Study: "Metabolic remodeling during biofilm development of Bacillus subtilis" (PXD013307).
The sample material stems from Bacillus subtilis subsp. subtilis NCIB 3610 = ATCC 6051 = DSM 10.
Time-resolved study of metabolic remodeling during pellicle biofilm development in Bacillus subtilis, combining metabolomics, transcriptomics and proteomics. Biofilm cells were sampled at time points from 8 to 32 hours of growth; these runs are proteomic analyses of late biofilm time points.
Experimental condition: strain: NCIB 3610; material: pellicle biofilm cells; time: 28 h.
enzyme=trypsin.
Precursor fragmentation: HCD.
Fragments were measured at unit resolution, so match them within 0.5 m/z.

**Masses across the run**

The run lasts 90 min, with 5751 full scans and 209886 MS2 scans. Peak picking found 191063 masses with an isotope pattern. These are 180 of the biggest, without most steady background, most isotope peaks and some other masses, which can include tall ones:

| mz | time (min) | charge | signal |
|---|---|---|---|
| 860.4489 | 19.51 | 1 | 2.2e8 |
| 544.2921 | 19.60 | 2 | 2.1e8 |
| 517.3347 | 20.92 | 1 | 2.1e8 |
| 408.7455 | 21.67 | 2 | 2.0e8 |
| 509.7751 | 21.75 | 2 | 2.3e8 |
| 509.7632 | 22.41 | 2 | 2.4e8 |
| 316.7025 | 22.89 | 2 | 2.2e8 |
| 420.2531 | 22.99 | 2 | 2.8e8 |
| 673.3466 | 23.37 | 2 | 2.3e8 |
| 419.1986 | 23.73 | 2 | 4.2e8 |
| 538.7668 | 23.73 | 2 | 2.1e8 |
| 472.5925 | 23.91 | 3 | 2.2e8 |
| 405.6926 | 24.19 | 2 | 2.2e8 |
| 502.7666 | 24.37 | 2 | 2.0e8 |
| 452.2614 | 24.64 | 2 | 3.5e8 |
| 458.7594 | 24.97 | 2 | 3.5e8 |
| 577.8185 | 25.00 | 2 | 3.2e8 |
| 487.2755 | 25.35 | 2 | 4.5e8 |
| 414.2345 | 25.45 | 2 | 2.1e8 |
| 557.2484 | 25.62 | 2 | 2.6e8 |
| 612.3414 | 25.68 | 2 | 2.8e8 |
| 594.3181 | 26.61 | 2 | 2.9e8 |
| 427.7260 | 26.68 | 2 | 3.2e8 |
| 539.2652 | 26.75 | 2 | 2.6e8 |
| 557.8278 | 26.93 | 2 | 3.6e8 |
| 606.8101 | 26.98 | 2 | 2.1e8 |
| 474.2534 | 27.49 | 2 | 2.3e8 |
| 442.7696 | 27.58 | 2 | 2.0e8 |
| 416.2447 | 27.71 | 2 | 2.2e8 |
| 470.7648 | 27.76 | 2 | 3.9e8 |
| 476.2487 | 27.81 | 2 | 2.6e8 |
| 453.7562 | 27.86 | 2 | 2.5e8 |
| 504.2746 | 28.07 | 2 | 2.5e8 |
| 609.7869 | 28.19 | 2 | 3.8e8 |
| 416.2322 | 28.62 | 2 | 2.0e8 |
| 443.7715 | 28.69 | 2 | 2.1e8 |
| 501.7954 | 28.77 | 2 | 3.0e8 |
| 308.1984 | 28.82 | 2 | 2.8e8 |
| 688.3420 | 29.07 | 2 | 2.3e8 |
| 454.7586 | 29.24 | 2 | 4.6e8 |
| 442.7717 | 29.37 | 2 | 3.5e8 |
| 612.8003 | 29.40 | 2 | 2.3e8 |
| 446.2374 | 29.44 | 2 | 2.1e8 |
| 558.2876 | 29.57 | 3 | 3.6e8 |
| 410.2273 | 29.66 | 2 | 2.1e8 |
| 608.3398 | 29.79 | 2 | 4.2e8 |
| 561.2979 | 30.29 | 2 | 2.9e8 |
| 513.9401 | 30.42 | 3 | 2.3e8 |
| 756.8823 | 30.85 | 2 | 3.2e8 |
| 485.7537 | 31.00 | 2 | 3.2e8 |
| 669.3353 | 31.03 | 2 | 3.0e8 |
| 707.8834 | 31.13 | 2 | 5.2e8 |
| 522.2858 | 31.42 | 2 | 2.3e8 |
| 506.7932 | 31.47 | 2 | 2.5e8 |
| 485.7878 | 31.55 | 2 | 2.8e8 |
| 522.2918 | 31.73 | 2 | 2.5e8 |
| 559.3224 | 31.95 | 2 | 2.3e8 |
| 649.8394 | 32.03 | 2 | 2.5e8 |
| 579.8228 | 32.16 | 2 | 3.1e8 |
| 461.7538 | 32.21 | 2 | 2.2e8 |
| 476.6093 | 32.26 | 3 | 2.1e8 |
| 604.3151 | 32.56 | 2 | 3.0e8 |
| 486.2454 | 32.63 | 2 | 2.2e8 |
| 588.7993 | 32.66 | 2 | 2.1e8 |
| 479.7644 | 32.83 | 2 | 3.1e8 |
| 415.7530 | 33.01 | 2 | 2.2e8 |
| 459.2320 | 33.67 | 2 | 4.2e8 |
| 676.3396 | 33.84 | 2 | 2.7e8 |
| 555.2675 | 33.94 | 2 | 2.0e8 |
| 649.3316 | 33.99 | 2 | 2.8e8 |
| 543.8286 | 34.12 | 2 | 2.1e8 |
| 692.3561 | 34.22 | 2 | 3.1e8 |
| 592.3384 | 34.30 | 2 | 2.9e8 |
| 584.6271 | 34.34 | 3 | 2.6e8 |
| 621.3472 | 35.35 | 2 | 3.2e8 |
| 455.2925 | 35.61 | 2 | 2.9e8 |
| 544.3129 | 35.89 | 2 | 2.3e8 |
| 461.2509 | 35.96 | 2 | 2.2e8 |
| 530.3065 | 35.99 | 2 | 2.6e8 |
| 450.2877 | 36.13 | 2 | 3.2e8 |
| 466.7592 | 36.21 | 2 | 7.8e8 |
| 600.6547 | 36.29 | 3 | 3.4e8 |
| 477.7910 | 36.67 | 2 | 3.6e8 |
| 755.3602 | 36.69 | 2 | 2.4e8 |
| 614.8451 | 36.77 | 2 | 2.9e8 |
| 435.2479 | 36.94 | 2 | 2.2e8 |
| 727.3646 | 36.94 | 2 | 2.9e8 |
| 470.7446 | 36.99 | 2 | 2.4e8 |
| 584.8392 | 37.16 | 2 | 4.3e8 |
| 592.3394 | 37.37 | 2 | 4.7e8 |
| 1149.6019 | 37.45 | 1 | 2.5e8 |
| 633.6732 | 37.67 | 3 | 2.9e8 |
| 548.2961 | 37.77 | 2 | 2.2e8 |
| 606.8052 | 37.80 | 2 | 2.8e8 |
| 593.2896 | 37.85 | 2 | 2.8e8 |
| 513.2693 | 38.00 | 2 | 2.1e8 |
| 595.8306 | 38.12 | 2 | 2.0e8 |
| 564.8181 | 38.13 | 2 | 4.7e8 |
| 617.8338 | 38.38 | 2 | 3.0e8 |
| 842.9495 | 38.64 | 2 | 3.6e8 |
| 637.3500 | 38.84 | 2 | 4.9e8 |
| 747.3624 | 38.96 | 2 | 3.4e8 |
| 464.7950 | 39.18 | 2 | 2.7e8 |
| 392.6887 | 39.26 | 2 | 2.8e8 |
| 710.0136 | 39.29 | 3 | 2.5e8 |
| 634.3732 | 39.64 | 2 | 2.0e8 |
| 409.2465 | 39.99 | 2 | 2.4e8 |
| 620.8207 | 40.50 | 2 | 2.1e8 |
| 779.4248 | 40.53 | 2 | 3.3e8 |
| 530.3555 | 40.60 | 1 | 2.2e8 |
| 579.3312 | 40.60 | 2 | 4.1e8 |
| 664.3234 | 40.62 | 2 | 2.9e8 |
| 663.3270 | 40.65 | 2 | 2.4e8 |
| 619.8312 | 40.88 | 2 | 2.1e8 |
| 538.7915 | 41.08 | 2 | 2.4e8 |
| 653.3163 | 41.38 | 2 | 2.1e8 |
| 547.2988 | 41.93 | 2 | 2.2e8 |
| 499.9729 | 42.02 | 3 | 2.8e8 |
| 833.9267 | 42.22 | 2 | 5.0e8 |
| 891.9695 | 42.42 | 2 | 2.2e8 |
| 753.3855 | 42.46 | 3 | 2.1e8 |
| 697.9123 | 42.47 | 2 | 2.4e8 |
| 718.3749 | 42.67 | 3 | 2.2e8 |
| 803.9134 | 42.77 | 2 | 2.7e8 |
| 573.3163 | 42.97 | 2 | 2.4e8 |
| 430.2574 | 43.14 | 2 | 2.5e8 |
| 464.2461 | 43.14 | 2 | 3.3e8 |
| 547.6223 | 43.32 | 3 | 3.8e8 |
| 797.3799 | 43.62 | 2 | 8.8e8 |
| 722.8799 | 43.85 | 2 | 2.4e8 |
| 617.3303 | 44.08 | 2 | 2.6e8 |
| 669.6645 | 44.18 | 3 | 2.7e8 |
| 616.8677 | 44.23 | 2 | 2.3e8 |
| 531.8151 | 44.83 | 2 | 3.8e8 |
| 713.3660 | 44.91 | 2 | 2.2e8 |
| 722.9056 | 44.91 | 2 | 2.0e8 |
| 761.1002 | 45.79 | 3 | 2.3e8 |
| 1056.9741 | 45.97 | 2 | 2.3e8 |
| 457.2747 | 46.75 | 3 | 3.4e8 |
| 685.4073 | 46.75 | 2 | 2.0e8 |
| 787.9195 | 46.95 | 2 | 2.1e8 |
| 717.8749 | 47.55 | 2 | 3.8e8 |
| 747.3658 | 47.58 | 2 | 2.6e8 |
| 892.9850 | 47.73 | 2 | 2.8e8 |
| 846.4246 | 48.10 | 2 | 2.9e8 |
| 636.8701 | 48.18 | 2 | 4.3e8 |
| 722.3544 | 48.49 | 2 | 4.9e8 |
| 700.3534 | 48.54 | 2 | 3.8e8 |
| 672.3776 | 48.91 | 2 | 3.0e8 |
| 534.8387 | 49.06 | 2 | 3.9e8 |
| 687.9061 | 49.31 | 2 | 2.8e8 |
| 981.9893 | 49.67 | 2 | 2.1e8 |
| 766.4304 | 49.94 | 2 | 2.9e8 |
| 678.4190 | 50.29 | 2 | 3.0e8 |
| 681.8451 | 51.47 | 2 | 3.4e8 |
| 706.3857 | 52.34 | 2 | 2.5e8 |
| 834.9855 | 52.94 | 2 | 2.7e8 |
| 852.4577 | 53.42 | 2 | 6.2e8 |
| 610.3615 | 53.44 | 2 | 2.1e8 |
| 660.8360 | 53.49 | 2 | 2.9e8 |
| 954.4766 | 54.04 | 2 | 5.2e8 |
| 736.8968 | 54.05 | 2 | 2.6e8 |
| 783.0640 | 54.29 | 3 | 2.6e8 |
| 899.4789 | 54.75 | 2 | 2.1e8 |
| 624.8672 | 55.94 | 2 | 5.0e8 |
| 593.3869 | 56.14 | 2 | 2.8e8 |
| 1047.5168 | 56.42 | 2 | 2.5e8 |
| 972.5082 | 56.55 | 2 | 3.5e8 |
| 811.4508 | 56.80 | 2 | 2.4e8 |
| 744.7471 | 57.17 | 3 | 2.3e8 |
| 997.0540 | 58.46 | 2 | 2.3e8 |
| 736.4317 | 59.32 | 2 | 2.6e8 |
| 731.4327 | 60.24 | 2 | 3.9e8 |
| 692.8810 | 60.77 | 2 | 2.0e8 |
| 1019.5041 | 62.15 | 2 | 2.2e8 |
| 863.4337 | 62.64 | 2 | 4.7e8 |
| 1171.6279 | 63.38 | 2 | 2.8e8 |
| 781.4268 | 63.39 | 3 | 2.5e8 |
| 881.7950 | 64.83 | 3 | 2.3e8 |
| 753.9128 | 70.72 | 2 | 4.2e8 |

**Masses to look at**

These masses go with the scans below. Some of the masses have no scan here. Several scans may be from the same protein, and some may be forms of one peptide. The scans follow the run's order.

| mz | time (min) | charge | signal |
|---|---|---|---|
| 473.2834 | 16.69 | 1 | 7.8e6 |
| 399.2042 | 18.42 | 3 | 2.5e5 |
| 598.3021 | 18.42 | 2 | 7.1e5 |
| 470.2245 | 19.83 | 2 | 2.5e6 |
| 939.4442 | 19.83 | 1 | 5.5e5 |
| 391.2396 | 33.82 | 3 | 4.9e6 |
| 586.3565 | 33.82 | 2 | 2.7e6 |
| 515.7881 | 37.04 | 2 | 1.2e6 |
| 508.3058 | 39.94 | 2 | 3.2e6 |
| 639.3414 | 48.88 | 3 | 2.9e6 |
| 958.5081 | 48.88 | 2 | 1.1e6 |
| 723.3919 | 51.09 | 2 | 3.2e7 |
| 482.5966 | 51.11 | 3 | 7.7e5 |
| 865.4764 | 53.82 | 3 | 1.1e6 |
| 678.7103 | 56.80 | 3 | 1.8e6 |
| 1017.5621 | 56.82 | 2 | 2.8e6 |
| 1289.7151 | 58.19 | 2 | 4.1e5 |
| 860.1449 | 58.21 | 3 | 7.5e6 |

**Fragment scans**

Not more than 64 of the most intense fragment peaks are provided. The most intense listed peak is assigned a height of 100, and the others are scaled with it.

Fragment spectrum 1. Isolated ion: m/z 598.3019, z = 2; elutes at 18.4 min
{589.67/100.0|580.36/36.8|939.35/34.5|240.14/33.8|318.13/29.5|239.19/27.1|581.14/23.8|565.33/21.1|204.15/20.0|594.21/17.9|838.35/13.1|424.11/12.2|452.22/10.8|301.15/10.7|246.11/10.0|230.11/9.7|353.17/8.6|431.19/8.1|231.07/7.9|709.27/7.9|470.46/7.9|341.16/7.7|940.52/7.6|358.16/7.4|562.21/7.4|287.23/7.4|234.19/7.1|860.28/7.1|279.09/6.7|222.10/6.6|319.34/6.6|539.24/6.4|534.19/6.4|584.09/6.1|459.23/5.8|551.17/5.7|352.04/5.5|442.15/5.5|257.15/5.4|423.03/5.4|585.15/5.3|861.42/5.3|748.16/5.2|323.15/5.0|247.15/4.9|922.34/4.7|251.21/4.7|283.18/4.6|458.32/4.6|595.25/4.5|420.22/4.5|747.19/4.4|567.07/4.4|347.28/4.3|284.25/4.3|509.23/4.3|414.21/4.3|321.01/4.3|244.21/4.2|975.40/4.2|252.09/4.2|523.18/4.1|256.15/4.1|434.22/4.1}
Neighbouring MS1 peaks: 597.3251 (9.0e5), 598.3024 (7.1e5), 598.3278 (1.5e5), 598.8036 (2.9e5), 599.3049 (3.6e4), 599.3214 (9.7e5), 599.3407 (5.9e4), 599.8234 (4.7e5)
Best match: QKTEDYINGK - high
From: Phosphate import ATP-binding protein PstB 2 (pstB2, P46341)
Fragment assignments: 204.15 (y2) | 239.19 (b2-H2O) | 240.14 (b2-NH3) | 257.15 (b2) | 301.15 (y3-NH3) | 318.13 (y3) | 341.16 (b3-NH3) | 358.16 (b3) | 414.21 (y4-NH3) | 431.19 (y4) | 459.23 (a4) | 534.19 (y9++) | 589.67 (p-H2O++) | 594.21 (y5) | 595.25 (y5 iso1) | 709.27 (y6) | 747.19 (b6-H2O) | 748.16 (b6-NH3) | 838.35 (y7) | 860.28 (b7-H2O) | 922.34 (y8-NH3) | 939.35 (y8) | 940.52 (y8 iso1) | 975.40 (b8-NH3)

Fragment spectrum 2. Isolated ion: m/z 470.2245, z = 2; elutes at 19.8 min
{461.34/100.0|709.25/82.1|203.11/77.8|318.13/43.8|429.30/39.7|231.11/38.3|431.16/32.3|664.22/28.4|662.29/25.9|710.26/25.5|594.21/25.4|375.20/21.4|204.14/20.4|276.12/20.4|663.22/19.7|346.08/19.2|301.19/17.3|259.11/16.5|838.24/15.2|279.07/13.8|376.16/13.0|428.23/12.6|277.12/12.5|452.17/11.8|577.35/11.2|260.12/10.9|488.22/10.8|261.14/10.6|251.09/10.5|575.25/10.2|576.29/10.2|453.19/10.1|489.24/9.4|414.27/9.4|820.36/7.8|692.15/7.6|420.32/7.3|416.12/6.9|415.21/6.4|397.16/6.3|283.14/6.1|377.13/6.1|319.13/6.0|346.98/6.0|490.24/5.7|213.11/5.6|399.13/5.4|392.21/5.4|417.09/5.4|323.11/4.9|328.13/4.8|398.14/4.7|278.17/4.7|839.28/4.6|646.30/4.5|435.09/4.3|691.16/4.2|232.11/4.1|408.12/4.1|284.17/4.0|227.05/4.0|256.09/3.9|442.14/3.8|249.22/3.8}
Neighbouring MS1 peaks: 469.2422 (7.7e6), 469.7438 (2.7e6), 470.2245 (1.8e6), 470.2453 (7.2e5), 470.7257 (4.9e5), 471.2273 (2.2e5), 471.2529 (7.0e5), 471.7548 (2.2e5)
Compared with scan 1, the neutral mass is about 256.15 Da lighter. Shared peaks include that scan's y3, y4, y5, y6 and y7.
Best match: TEDYINGK - high
From: Phosphate import ATP-binding protein PstB 2 (pstB2, P46341)
Fragment assignments: 203.11 (a2) | 213.11 (b2-H2O) | 231.11 (b2) | 301.19 (y3-NH3) | 318.13 (y3) | 328.13 (b3-H2O) | 346.08 (b3) | 431.16 (y4) | 461.34 (p-H2O++) | 594.21 (y5) | 709.25 (y6) | 710.26 (y6 iso1) | 820.36 (y7-H2O) | 838.24 (y7) | 839.28 (y7 iso1)

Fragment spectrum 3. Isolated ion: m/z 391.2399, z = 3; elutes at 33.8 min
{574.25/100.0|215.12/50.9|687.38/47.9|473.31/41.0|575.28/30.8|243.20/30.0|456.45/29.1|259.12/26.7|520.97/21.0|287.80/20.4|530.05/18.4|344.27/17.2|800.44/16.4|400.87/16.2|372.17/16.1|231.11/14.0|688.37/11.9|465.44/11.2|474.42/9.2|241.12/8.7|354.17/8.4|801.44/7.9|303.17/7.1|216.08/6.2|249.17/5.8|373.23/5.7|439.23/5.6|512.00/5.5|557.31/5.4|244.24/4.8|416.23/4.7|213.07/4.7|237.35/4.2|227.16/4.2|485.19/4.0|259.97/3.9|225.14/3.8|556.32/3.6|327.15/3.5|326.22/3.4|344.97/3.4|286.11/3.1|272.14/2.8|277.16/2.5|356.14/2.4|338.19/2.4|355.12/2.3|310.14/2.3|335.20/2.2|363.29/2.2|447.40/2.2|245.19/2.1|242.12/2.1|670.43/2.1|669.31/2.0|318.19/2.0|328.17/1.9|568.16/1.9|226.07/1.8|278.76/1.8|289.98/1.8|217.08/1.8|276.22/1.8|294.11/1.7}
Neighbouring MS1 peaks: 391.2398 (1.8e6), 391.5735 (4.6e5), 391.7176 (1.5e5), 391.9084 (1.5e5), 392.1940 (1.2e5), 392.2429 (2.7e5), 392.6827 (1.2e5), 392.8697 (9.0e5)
Best match: IEELITGLKR - high
From: Phosphate import ATP-binding protein PstB 2 (pstB2, P46341)
Fragment assignments: 215.12 (a2) | 243.20 (b2 or b4++) | 286.11 (y2-NH3) | 287.80 (y5++) | 303.17 (y2) | 344.27 (y6++) | 354.17 (b3-H2O) | 355.12 (b3-H2O iso1) | 372.17 (b3) | 373.23 (b3 iso1) | 400.87 (y7++) | 416.23 (y3) | 456.45 (y8-H2O++) | 465.44 (y8++) | 473.31 (y4) | 474.42 (y4 iso1) | 485.19 (b4) | 520.97 (y9-H2O++) | 530.05 (y9++) | 574.25 (y5) | 575.28 (y5 iso1) | 687.38 (y6) | 688.37 (y6 iso1) | 800.44 (y7) | 801.44 (y7 iso1)

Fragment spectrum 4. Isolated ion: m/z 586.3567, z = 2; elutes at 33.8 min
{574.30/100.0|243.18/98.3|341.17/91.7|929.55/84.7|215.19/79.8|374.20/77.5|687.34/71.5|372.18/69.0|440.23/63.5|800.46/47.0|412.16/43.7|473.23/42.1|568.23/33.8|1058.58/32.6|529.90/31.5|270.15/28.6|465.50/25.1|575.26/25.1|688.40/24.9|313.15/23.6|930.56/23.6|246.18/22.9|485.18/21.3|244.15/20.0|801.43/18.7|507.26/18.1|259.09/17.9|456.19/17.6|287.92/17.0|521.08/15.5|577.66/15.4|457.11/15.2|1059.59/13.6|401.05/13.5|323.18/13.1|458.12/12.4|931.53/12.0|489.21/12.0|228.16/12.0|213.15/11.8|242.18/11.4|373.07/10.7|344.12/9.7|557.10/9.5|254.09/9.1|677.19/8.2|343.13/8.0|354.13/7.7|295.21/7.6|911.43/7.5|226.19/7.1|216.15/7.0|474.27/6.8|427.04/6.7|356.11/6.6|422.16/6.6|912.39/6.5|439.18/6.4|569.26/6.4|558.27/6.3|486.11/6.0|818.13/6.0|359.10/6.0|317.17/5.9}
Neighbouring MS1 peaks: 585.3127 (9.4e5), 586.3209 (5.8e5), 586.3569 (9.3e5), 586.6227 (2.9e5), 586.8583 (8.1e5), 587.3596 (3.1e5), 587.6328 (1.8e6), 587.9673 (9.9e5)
Same neutral mass as scan 3, at another charge and at about the same time. Shared peaks include scan 3's b4, y4, y5, y5++, y6, y7, y8++ and y9++.
Best match: IEELITGLKR - high
From: Phosphate import ATP-binding protein PstB 2 (pstB2, P46341)
Fragment assignments: 215.19 (a2) | 243.18 (b2) | 287.92 (y5++) | 344.12 (a3) | 354.13 (b3-H2O) | 372.18 (b3) | 373.07 (b3 iso1) | 456.19 (y4-NH3 or y8-H2O++) | 465.50 (y8++) | 473.23 (y4) | 474.27 (y4 iso1) | 485.18 (b4) | 486.11 (b4 iso1) | 529.90 (y9++) | 574.30 (y5) | 575.26 (y5 iso1) | 687.34 (y6) | 688.40 (y6 iso1) | 800.46 (y7) | 801.43 (y7 iso1) | 911.43 (y8-H2O) | 929.55 (y8) | 930.56 (y8 iso1) | 1058.58 (y9) | 1059.59 (y9 iso1)

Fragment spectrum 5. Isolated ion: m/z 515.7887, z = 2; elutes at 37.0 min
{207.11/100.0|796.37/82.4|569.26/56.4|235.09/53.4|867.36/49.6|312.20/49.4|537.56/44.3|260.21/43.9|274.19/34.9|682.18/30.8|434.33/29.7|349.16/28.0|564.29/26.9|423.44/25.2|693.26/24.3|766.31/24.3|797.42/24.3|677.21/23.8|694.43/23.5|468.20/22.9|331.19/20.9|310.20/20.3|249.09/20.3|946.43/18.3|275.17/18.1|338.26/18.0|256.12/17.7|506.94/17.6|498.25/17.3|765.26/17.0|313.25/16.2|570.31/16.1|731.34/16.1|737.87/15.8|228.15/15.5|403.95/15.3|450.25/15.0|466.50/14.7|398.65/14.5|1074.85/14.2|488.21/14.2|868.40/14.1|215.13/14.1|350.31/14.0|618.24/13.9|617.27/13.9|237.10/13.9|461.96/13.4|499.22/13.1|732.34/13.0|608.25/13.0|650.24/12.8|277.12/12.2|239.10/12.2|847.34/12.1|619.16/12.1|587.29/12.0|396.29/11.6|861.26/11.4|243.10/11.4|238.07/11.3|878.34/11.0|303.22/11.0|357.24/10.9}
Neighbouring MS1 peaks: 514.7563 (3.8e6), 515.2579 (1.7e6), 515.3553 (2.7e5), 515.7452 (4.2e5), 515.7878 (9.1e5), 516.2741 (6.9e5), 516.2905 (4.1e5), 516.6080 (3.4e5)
Best match: YANITHALK - high
From: Phosphate import ATP-binding protein PstB 2 (pstB2, P46341)
Fragment assignments: 207.11 (a2) | 235.09 (b2) | 243.10 (y2-NH3) | 260.21 (y2) | 331.19 (y3) | 349.16 (b3) | 398.65 (y7++) | 468.20 (y4) | 506.94 (p-H2O++) | 569.26 (y5) | 570.31 (y5 iso1) | 682.18 (y6) | 796.37 (y7) | 797.42 (y7 iso1) | 867.36 (y8) | 868.40 (y8 iso1)

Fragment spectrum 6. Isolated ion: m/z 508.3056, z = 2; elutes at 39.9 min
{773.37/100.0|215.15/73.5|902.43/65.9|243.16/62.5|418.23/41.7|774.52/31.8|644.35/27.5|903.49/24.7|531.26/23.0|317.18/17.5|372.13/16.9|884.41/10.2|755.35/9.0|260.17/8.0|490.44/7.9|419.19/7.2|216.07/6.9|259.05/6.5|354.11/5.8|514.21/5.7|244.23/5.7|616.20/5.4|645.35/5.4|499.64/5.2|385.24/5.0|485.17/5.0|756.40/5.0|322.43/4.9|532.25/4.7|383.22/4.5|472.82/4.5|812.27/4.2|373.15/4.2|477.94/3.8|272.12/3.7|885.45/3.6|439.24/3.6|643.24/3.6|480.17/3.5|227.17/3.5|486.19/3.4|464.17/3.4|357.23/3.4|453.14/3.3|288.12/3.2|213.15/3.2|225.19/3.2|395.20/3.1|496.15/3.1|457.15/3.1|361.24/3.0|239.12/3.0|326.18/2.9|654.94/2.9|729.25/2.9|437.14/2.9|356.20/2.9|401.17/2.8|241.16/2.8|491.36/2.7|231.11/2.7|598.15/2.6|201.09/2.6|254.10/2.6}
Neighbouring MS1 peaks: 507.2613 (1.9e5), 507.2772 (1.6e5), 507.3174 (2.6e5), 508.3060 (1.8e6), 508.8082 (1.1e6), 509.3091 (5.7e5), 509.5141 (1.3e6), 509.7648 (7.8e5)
Compared with scan 3, this peptide measures about 156.10 Da lighter. Recurring here: that scan's b3 and b4. Moved by the same mass: that scan's y3 to 260.17 (y2 here), y4 to 317.18 (y3 here), y5 to 418.23 (y4 here), y6 to 531.26 (y5 here), y7 to 644.35 (y6 here).
Best match: IEELITGLK - high
From: Phosphate import ATP-binding protein PstB 2 (pstB2, P46341)
Fragment assignments: 215.15 (a2) | 243.16 (b2) | 260.17 (y2) | 317.18 (y3) | 354.11 (b3-H2O) | 372.13 (b3) | 373.15 (b3 iso1) | 401.17 (y4-NH3) | 418.23 (y4) | 419.19 (y4 iso1) | 485.17 (b4) | 531.26 (y5) | 532.25 (y5 iso1) | 644.35 (y6) | 645.35 (y6 iso1) | 755.35 (y7-H2O) | 773.37 (y7) | 774.52 (y7 iso1) | 884.41 (y8-H2O) | 902.43 (y8) | 903.49 (y8 iso1)

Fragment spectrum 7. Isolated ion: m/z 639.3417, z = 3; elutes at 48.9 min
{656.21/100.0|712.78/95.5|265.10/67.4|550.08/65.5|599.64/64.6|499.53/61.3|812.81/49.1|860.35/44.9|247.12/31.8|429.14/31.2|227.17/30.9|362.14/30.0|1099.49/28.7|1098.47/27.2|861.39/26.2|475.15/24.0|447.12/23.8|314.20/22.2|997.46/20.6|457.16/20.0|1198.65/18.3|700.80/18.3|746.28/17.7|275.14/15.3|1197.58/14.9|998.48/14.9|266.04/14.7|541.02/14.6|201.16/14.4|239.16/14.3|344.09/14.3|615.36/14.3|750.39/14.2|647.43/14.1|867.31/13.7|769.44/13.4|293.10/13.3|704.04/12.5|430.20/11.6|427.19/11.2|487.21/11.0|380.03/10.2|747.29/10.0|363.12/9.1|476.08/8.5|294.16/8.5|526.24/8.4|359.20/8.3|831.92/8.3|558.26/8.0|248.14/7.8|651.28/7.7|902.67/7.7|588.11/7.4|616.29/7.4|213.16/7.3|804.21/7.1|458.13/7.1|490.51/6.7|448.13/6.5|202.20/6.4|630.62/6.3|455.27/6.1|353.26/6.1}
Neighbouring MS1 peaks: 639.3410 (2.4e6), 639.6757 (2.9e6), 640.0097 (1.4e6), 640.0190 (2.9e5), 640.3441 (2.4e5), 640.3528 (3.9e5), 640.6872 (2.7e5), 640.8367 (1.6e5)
Best match: EYSIIIVTHNMQQALR - high
From: Phosphate import ATP-binding protein PstB 2 (pstB2, P46341)
Fragment assignments: 247.12 (b4++) | 265.10 (a2) | 293.10 (b2) | 359.20 (y3) | 362.14 (b3-H2O) | 363.12 (b3-H2O iso1) | 380.03 (b3) | 475.15 (b4-H2O) | 476.08 (b4-H2O iso1) | 487.21 (y4) | 499.53 (y8++) | 550.08 (y9++) | 599.64 (y10++) | 615.36 (y5) | 616.29 (y5 iso1) | 651.28 (b11++) | 656.21 (y11++) | 712.78 (y12++) | 746.28 (y6) | 747.29 (y6 iso1) | 769.44 (y13++) | 812.81 (y14++) | 860.35 (y7) | 861.39 (y7 iso1) | 997.46 (y8) | 998.48 (y8 iso1) | 1098.47 (y9) | 1197.58 (y10)

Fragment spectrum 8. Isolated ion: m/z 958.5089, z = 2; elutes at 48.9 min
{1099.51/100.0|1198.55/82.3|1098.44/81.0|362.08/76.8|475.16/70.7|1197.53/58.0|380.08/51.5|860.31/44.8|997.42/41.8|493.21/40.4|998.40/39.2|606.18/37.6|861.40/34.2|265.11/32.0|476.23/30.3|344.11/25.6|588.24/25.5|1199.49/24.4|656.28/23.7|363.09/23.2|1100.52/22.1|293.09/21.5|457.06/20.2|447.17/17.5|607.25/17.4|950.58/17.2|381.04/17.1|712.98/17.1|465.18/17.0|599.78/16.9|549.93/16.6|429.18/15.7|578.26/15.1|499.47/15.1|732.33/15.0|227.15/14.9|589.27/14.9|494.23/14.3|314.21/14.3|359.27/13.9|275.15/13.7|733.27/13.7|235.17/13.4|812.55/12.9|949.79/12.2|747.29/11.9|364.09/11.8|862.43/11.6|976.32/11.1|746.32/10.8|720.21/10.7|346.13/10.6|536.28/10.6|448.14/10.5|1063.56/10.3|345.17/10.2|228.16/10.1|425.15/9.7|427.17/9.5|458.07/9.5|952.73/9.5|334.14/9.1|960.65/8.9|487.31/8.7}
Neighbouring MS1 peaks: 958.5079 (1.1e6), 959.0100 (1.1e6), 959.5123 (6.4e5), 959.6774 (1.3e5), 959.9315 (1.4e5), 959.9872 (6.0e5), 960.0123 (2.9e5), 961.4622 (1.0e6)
Same neutral mass as scan 7, at another charge and at about the same time. Recurring here: scan 7's y6, y7, y8, y8++, y9, y9++, y10 and y14++.
Best match: EYSIIIVTHNMQQALR - high
From: Phosphate import ATP-binding protein PstB 2 (pstB2, P46341)
Fragment assignments: 265.11 (a2) | 293.09 (b2) | 359.27 (y3) | 362.08 (b3-H2O) | 363.09 (b3-H2O iso1) | 380.08 (b3) | 381.04 (b3 iso1) | 465.18 (a4) | 475.16 (b4-H2O) | 476.23 (b4-H2O iso1) | 487.31 (y4) | 493.21 (b4) | 494.23 (b4 iso1) | 499.47 (y8++) | 549.93 (y9++) | 578.26 (a5) | 588.24 (b5-H2O) | 606.18 (b5) | 607.25 (b5 iso1) | 746.32 (y6) | 812.55 (y14++) | 860.31 (y7) | 997.42 (y8) | 1098.44 (y9) | 1197.53 (y10)

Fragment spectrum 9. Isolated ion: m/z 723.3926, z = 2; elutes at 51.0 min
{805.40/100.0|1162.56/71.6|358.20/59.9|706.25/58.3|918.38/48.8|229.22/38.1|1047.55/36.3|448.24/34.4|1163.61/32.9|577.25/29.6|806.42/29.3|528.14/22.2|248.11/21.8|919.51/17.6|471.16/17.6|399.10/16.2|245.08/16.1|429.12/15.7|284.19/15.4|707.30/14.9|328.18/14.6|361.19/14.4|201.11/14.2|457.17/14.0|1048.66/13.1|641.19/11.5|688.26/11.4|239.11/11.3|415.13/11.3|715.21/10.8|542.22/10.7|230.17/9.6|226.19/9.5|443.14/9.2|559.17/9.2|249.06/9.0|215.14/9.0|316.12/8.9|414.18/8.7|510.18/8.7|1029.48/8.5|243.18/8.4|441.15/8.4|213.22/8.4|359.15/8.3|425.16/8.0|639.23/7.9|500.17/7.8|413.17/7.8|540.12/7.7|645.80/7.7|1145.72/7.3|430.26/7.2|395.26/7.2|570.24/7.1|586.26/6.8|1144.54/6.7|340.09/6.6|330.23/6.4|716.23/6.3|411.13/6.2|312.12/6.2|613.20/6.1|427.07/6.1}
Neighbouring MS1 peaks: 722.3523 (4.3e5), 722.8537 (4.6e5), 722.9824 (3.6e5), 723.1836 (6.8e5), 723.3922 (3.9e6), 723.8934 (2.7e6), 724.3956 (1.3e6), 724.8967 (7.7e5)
Best match: AVLDEIVEESLTK - high
From: Phosphate import ATP-binding protein PstB 2 (pstB2, P46341)
Fragment assignments: 248.11 (y2) | 284.19 (b3) | 361.19 (y3) | 399.10 (b4) | 448.24 (y4) | 500.17 (a5) | 510.18 (b5-H2O) | 528.14 (b5) | 559.17 (y5-H2O) | 577.25 (y5) | 641.19 (b6) | 706.25 (y6) | 707.30 (y6 iso1) | 805.40 (y7) | 806.42 (y7 iso1) | 918.38 (y8) | 919.51 (y8 iso1) | 1029.48 (y9-H2O) | 1047.55 (y9) | 1048.66 (y9 iso1) | 1144.54 (y10-H2O) | 1162.56 (y10) | 1163.61 (y10 iso1)

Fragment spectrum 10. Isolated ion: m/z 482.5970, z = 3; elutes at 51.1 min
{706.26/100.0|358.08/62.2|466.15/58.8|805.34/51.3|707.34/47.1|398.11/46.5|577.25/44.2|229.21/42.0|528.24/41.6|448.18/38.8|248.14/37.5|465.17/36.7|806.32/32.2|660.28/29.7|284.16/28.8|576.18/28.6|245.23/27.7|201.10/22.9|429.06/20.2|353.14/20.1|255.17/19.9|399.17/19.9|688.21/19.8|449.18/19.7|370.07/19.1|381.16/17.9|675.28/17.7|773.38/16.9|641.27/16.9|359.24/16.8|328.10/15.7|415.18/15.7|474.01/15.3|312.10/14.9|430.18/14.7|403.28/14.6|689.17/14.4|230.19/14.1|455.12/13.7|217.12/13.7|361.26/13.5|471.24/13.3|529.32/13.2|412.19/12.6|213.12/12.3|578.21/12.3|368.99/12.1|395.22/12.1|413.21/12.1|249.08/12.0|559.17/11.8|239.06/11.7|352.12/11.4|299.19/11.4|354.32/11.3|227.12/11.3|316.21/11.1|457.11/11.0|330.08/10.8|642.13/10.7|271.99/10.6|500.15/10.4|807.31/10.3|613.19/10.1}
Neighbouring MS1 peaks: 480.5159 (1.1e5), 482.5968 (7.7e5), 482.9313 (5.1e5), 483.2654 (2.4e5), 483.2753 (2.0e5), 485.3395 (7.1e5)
The same neutral mass as scan 9, at another charge and at about the same time. Recurring here: scan 9's b5, b6, y2, y3, y4, y5, y6 and y7.
Best match: AVLDEIVEESLTK - high
From: Phosphate import ATP-binding protein PstB 2 (pstB2, P46341)
Fragment assignments: 248.14 (y2) | 284.16 (b3) | 361.26 (y3) | 381.16 (b4-H2O) | 403.28 (y7++) | 448.18 (y4) | 528.24 (b5) | 529.32 (b5 iso1) | 577.25 (y5) | 578.21 (y5 iso1) | 641.27 (b6) | 706.26 (y6) | 707.34 (y6 iso1) | 805.34 (y7) | 806.32 (y7 iso1)

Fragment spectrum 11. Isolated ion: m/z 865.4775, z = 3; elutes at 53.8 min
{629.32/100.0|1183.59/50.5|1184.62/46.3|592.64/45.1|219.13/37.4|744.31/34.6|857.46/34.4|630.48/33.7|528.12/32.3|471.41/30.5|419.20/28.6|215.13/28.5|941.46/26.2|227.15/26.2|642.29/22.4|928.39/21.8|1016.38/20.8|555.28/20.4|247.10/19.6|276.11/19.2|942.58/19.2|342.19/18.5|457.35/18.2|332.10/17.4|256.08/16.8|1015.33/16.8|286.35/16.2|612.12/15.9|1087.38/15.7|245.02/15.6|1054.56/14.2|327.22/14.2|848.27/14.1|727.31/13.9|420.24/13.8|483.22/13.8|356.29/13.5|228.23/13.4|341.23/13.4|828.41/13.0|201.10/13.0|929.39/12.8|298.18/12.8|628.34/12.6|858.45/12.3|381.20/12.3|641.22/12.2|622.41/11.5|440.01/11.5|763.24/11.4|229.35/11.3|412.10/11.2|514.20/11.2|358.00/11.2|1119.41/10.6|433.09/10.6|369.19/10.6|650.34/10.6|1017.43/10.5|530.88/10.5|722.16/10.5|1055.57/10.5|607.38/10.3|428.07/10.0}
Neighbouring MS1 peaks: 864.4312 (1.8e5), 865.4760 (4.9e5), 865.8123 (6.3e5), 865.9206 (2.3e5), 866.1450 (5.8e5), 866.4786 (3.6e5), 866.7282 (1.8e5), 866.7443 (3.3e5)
Best match: TLAM[Oxidation]KPAVLLLDEPASALDPISNAK - high
From: Phosphate import ATP-binding protein PstB 2 (pstB2, P46341)
Fragment assignments: 201.10 (y2-NH3) | 215.13 (b2) | 332.10 (y3) | 419.20 (y4) | 433.09 (b4) | 471.41 (b9++) | 514.20 (y5-H2O) | 528.12 (b10++) | 592.64 (y12++) | 629.32 (y6) | 630.48 (y6 iso1) | 642.29 (b12++) | 727.31 (y7-NH3) | 744.31 (y7) | 828.41 (b8) | 857.46 (y8) | 858.45 (y8 iso1) | 928.39 (y9) | 929.39 (y9 iso1) | 941.46 (b9) | 942.58 (b9 iso1) | 1054.56 (b10) | 1055.57 (b10 iso1) | 1183.59 (y12) | 1184.62 (y12 iso1)

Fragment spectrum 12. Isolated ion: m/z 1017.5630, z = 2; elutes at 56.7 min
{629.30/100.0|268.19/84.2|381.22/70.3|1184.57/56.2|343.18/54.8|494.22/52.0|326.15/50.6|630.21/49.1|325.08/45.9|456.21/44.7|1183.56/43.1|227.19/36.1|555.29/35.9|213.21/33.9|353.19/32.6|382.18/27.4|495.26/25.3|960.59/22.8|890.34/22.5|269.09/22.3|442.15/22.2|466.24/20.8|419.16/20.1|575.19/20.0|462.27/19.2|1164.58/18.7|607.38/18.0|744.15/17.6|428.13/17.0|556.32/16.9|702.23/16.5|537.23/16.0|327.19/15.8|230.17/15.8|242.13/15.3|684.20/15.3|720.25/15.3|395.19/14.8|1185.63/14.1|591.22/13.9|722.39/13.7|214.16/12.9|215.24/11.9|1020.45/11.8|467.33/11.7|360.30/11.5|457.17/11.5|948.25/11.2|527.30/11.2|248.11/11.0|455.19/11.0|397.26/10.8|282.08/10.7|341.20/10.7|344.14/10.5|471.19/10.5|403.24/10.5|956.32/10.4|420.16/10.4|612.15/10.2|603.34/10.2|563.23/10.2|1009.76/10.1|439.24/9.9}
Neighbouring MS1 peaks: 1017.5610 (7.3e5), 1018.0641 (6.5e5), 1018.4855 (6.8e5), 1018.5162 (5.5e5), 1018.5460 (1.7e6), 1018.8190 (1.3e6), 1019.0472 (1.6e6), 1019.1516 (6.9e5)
Relative to scan 11, this peptide measures about 560.30 Da lighter. Shared peaks include that scan's y4, y6 and y12. Shifted by that mass: that scan's b8 to 268.19 (b3 here), b9 to 381.22 (b4 here), b10 to 494.22 (b5 here).
Best match: PAVLLLDEPASALDPISNAK - high
From: Phosphate import ATP-binding protein PstB 2 (pstB2, P46341)
Fragment assignments: 268.19 (b3) | 353.19 (a4) | 381.22 (b4) | 419.16 (y4) | 466.24 (a5) | 494.22 (b5) | 607.38 (b6) | 629.30 (y6) | 630.21 (y6 iso1) | 722.39 (b7) | 1183.56 (y12)

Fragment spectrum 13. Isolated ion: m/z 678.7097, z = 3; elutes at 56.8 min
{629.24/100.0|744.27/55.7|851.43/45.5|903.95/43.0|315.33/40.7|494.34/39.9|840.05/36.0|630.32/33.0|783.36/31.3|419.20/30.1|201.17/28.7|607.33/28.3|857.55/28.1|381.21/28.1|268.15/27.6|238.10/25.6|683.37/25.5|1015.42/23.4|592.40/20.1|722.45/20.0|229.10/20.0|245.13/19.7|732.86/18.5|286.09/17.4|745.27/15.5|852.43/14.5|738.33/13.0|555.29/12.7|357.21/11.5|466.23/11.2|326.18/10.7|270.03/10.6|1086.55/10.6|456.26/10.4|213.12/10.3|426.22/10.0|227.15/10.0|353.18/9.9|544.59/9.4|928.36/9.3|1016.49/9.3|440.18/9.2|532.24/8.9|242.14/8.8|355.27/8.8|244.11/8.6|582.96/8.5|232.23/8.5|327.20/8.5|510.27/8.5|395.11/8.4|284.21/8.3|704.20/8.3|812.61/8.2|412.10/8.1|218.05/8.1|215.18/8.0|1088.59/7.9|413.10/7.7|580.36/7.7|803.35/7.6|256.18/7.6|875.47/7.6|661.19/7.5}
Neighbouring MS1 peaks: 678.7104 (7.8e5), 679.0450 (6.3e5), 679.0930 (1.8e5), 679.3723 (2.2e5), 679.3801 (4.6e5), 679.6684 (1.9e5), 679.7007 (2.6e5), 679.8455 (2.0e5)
The same neutral mass as scan 12, in a different charge state and at about the same time. Shared peaks include scan 12's b3, b4, b5, b6, b7, y4 and y6.
Best match: PAVLLLDEPASALDPISNAK - high
From: Phosphate import ATP-binding protein PstB 2 (pstB2, P46341)
Fragment assignments: 218.05 (y2) | 268.15 (b3) | 315.33 (y6++) | 353.18 (a4) | 381.21 (b4) | 419.20 (y4) | 494.34 (b5) | 510.27 (b10++) | 532.24 (y5) | 580.36 (b12-H2O++) | 592.40 (y12++) | 607.33 (b6) | 629.24 (y6) | 630.32 (y6 iso1) | 722.45 (b7) | 744.27 (y7) | 745.27 (y7 iso1) | 851.43 (b8) | 852.43 (b8 iso1) | 857.55 (y8) | 928.36 (y9) | 1015.42 (y10) | 1016.49 (y10 iso1) | 1086.55 (y11) | 1088.59 (b11-H2O)

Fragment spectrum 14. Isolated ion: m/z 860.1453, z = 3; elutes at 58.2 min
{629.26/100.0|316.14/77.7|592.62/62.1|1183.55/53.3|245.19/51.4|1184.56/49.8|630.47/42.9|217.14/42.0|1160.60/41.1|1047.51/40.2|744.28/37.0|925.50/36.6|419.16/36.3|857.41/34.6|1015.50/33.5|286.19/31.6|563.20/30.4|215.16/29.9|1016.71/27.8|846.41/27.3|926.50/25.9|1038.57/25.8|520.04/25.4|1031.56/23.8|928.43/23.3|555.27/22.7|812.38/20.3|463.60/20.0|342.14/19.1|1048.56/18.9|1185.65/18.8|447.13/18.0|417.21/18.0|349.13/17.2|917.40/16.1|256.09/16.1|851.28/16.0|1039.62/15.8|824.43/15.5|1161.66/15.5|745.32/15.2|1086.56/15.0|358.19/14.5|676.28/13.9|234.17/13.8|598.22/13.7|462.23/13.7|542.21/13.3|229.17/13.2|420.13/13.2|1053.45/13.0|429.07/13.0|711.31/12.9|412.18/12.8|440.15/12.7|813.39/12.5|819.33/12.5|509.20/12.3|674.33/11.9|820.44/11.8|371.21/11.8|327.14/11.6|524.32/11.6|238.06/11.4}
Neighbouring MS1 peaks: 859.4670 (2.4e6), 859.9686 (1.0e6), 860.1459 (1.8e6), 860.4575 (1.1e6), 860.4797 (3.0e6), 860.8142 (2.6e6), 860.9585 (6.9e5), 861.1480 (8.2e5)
Relative to scan 11, the neutral mass is about 16.00 Da lighter. The peaks in common include scan 11's b2, y4, y6, y7, y8, y9, y12 and y12++. Moved by the same mass, divided by the ion's charge: that scan's b4 to 417.21, b8 to 812.38, b9 to 925.50, b10 to 1038.57, b10++ to 520.04.
Best match: TLAMKPAVLLLDEPASALDPISNAK - high
From: Phosphate import ATP-binding protein PstB 2 (pstB2, P46341)
Fragment assignments: 215.16 (b2) | 286.19 (b3) | 417.21 (b4) | 419.16 (y4) | 420.13 (y4 iso1) | 520.04 (b10++) | 592.62 (y12++) | 629.26 (y6) | 744.28 (y7) | 745.32 (y7 iso1) | 812.38 (b8) | 813.39 (b8 iso1) | 857.41 (y8) | 925.50 (b9) | 926.50 (b9 iso1) | 928.43 (y9) | 1015.50 (y10) | 1038.57 (b10) | 1039.62 (b10 iso1) | 1086.56 (y11) | 1183.55 (y12) | 1184.56 (y12 iso1)

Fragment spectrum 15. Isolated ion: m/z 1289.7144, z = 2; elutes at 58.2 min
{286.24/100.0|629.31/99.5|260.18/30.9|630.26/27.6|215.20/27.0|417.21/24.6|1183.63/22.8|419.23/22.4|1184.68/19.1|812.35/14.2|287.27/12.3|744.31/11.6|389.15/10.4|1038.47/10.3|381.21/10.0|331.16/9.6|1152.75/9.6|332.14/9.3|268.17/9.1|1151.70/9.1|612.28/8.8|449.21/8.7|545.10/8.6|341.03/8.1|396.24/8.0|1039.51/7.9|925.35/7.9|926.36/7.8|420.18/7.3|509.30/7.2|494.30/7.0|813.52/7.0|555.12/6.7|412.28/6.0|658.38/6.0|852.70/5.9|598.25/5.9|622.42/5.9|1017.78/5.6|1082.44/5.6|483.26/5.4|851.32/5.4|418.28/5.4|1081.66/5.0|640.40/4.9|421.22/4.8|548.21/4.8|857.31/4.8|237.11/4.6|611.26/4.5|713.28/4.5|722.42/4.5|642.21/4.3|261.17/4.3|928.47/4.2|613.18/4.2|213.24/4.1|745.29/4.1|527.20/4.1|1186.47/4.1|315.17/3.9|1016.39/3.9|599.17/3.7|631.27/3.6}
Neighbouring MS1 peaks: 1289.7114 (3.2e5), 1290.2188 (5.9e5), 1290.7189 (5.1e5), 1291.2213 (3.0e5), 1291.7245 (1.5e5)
The same neutral mass as scan 14, at another charge and at about the same time. The peaks in common include that scan's b8, b10, y4, y6, y7, y8, y9 and y12.
Best match: TLAMKPAVLLLDEPASALDPISNAK - high
From: Phosphate import ATP-binding protein PstB 2 (pstB2, P46341)
Fragment assignments: 215.20 (b2) | 268.17 (b3-H2O) | 286.24 (b3) | 315.17 (y3-NH3) | 332.14 (y3) | 389.15 (a4) | 417.21 (b4) | 418.28 (b4 iso1) | 419.23 (y4) | 420.18 (y4 iso1) | 527.20 (b5-H2O) | 611.26 (y6-H2O) | 612.28 (y6-NH3) | 613.18 (y6-NH3 iso1) | 629.31 (y6) | 630.26 (y6 iso1) | 642.21 (b6) | 713.28 (b7) | 744.31 (y7) | 745.29 (y7 iso1) | 812.35 (b8) | 813.52 (b8 iso1) | 857.31 (y8) | 928.47 (y9) | 1038.47 (b10) | 1039.51 (b10 iso1) | 1081.66 (y21++) | 1151.70 (b11) | 1183.63 (y12) | 1184.68 (y12 iso1)

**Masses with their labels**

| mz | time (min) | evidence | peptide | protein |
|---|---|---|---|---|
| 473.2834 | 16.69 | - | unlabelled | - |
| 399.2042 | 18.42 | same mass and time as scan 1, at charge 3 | QKTEDYINGK | pstB2 |
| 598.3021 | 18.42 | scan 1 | QKTEDYINGK | pstB2 |
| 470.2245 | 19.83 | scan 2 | TEDYINGK | pstB2 |
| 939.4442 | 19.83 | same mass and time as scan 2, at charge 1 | TEDYINGK | pstB2 |
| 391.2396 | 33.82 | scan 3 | IEELITGLKR | pstB2 |
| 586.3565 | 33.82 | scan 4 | IEELITGLKR | pstB2 |
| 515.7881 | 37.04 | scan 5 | YANITHALK | pstB2 |
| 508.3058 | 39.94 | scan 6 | IEELITGLK | pstB2 |
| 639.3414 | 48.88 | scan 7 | EYSIIIVTHNMQQALR | pstB2 |
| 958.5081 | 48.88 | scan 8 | EYSIIIVTHNMQQALR | pstB2 |
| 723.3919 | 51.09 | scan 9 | AVLDEIVEESLTK | pstB2 |
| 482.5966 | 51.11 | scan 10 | AVLDEIVEESLTK | pstB2 |
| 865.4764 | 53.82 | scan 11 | TLAM[Oxidation]KPAVLLLDEPASALDPISNAK | pstB2 |
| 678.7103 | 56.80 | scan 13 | PAVLLLDEPASALDPISNAK | pstB2 |
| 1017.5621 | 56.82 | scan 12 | PAVLLLDEPASALDPISNAK | pstB2 |
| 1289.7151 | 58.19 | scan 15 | TLAMKPAVLLLDEPASALDPISNAK | pstB2 |
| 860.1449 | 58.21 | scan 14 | TLAMKPAVLLLDEPASALDPISNAK | pstB2 |

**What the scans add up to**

- Scans 1, 2, 3, 4, 5, 6, 7, 8, 9, 10, 11, 12, 13, 14 and 15: 9 peptides of Phosphate import ATP-binding protein PstB 2 (pstB2, P46341). These scans cover residues 120-128, 136-148, 179-229 and 258-267 of its 269 residues.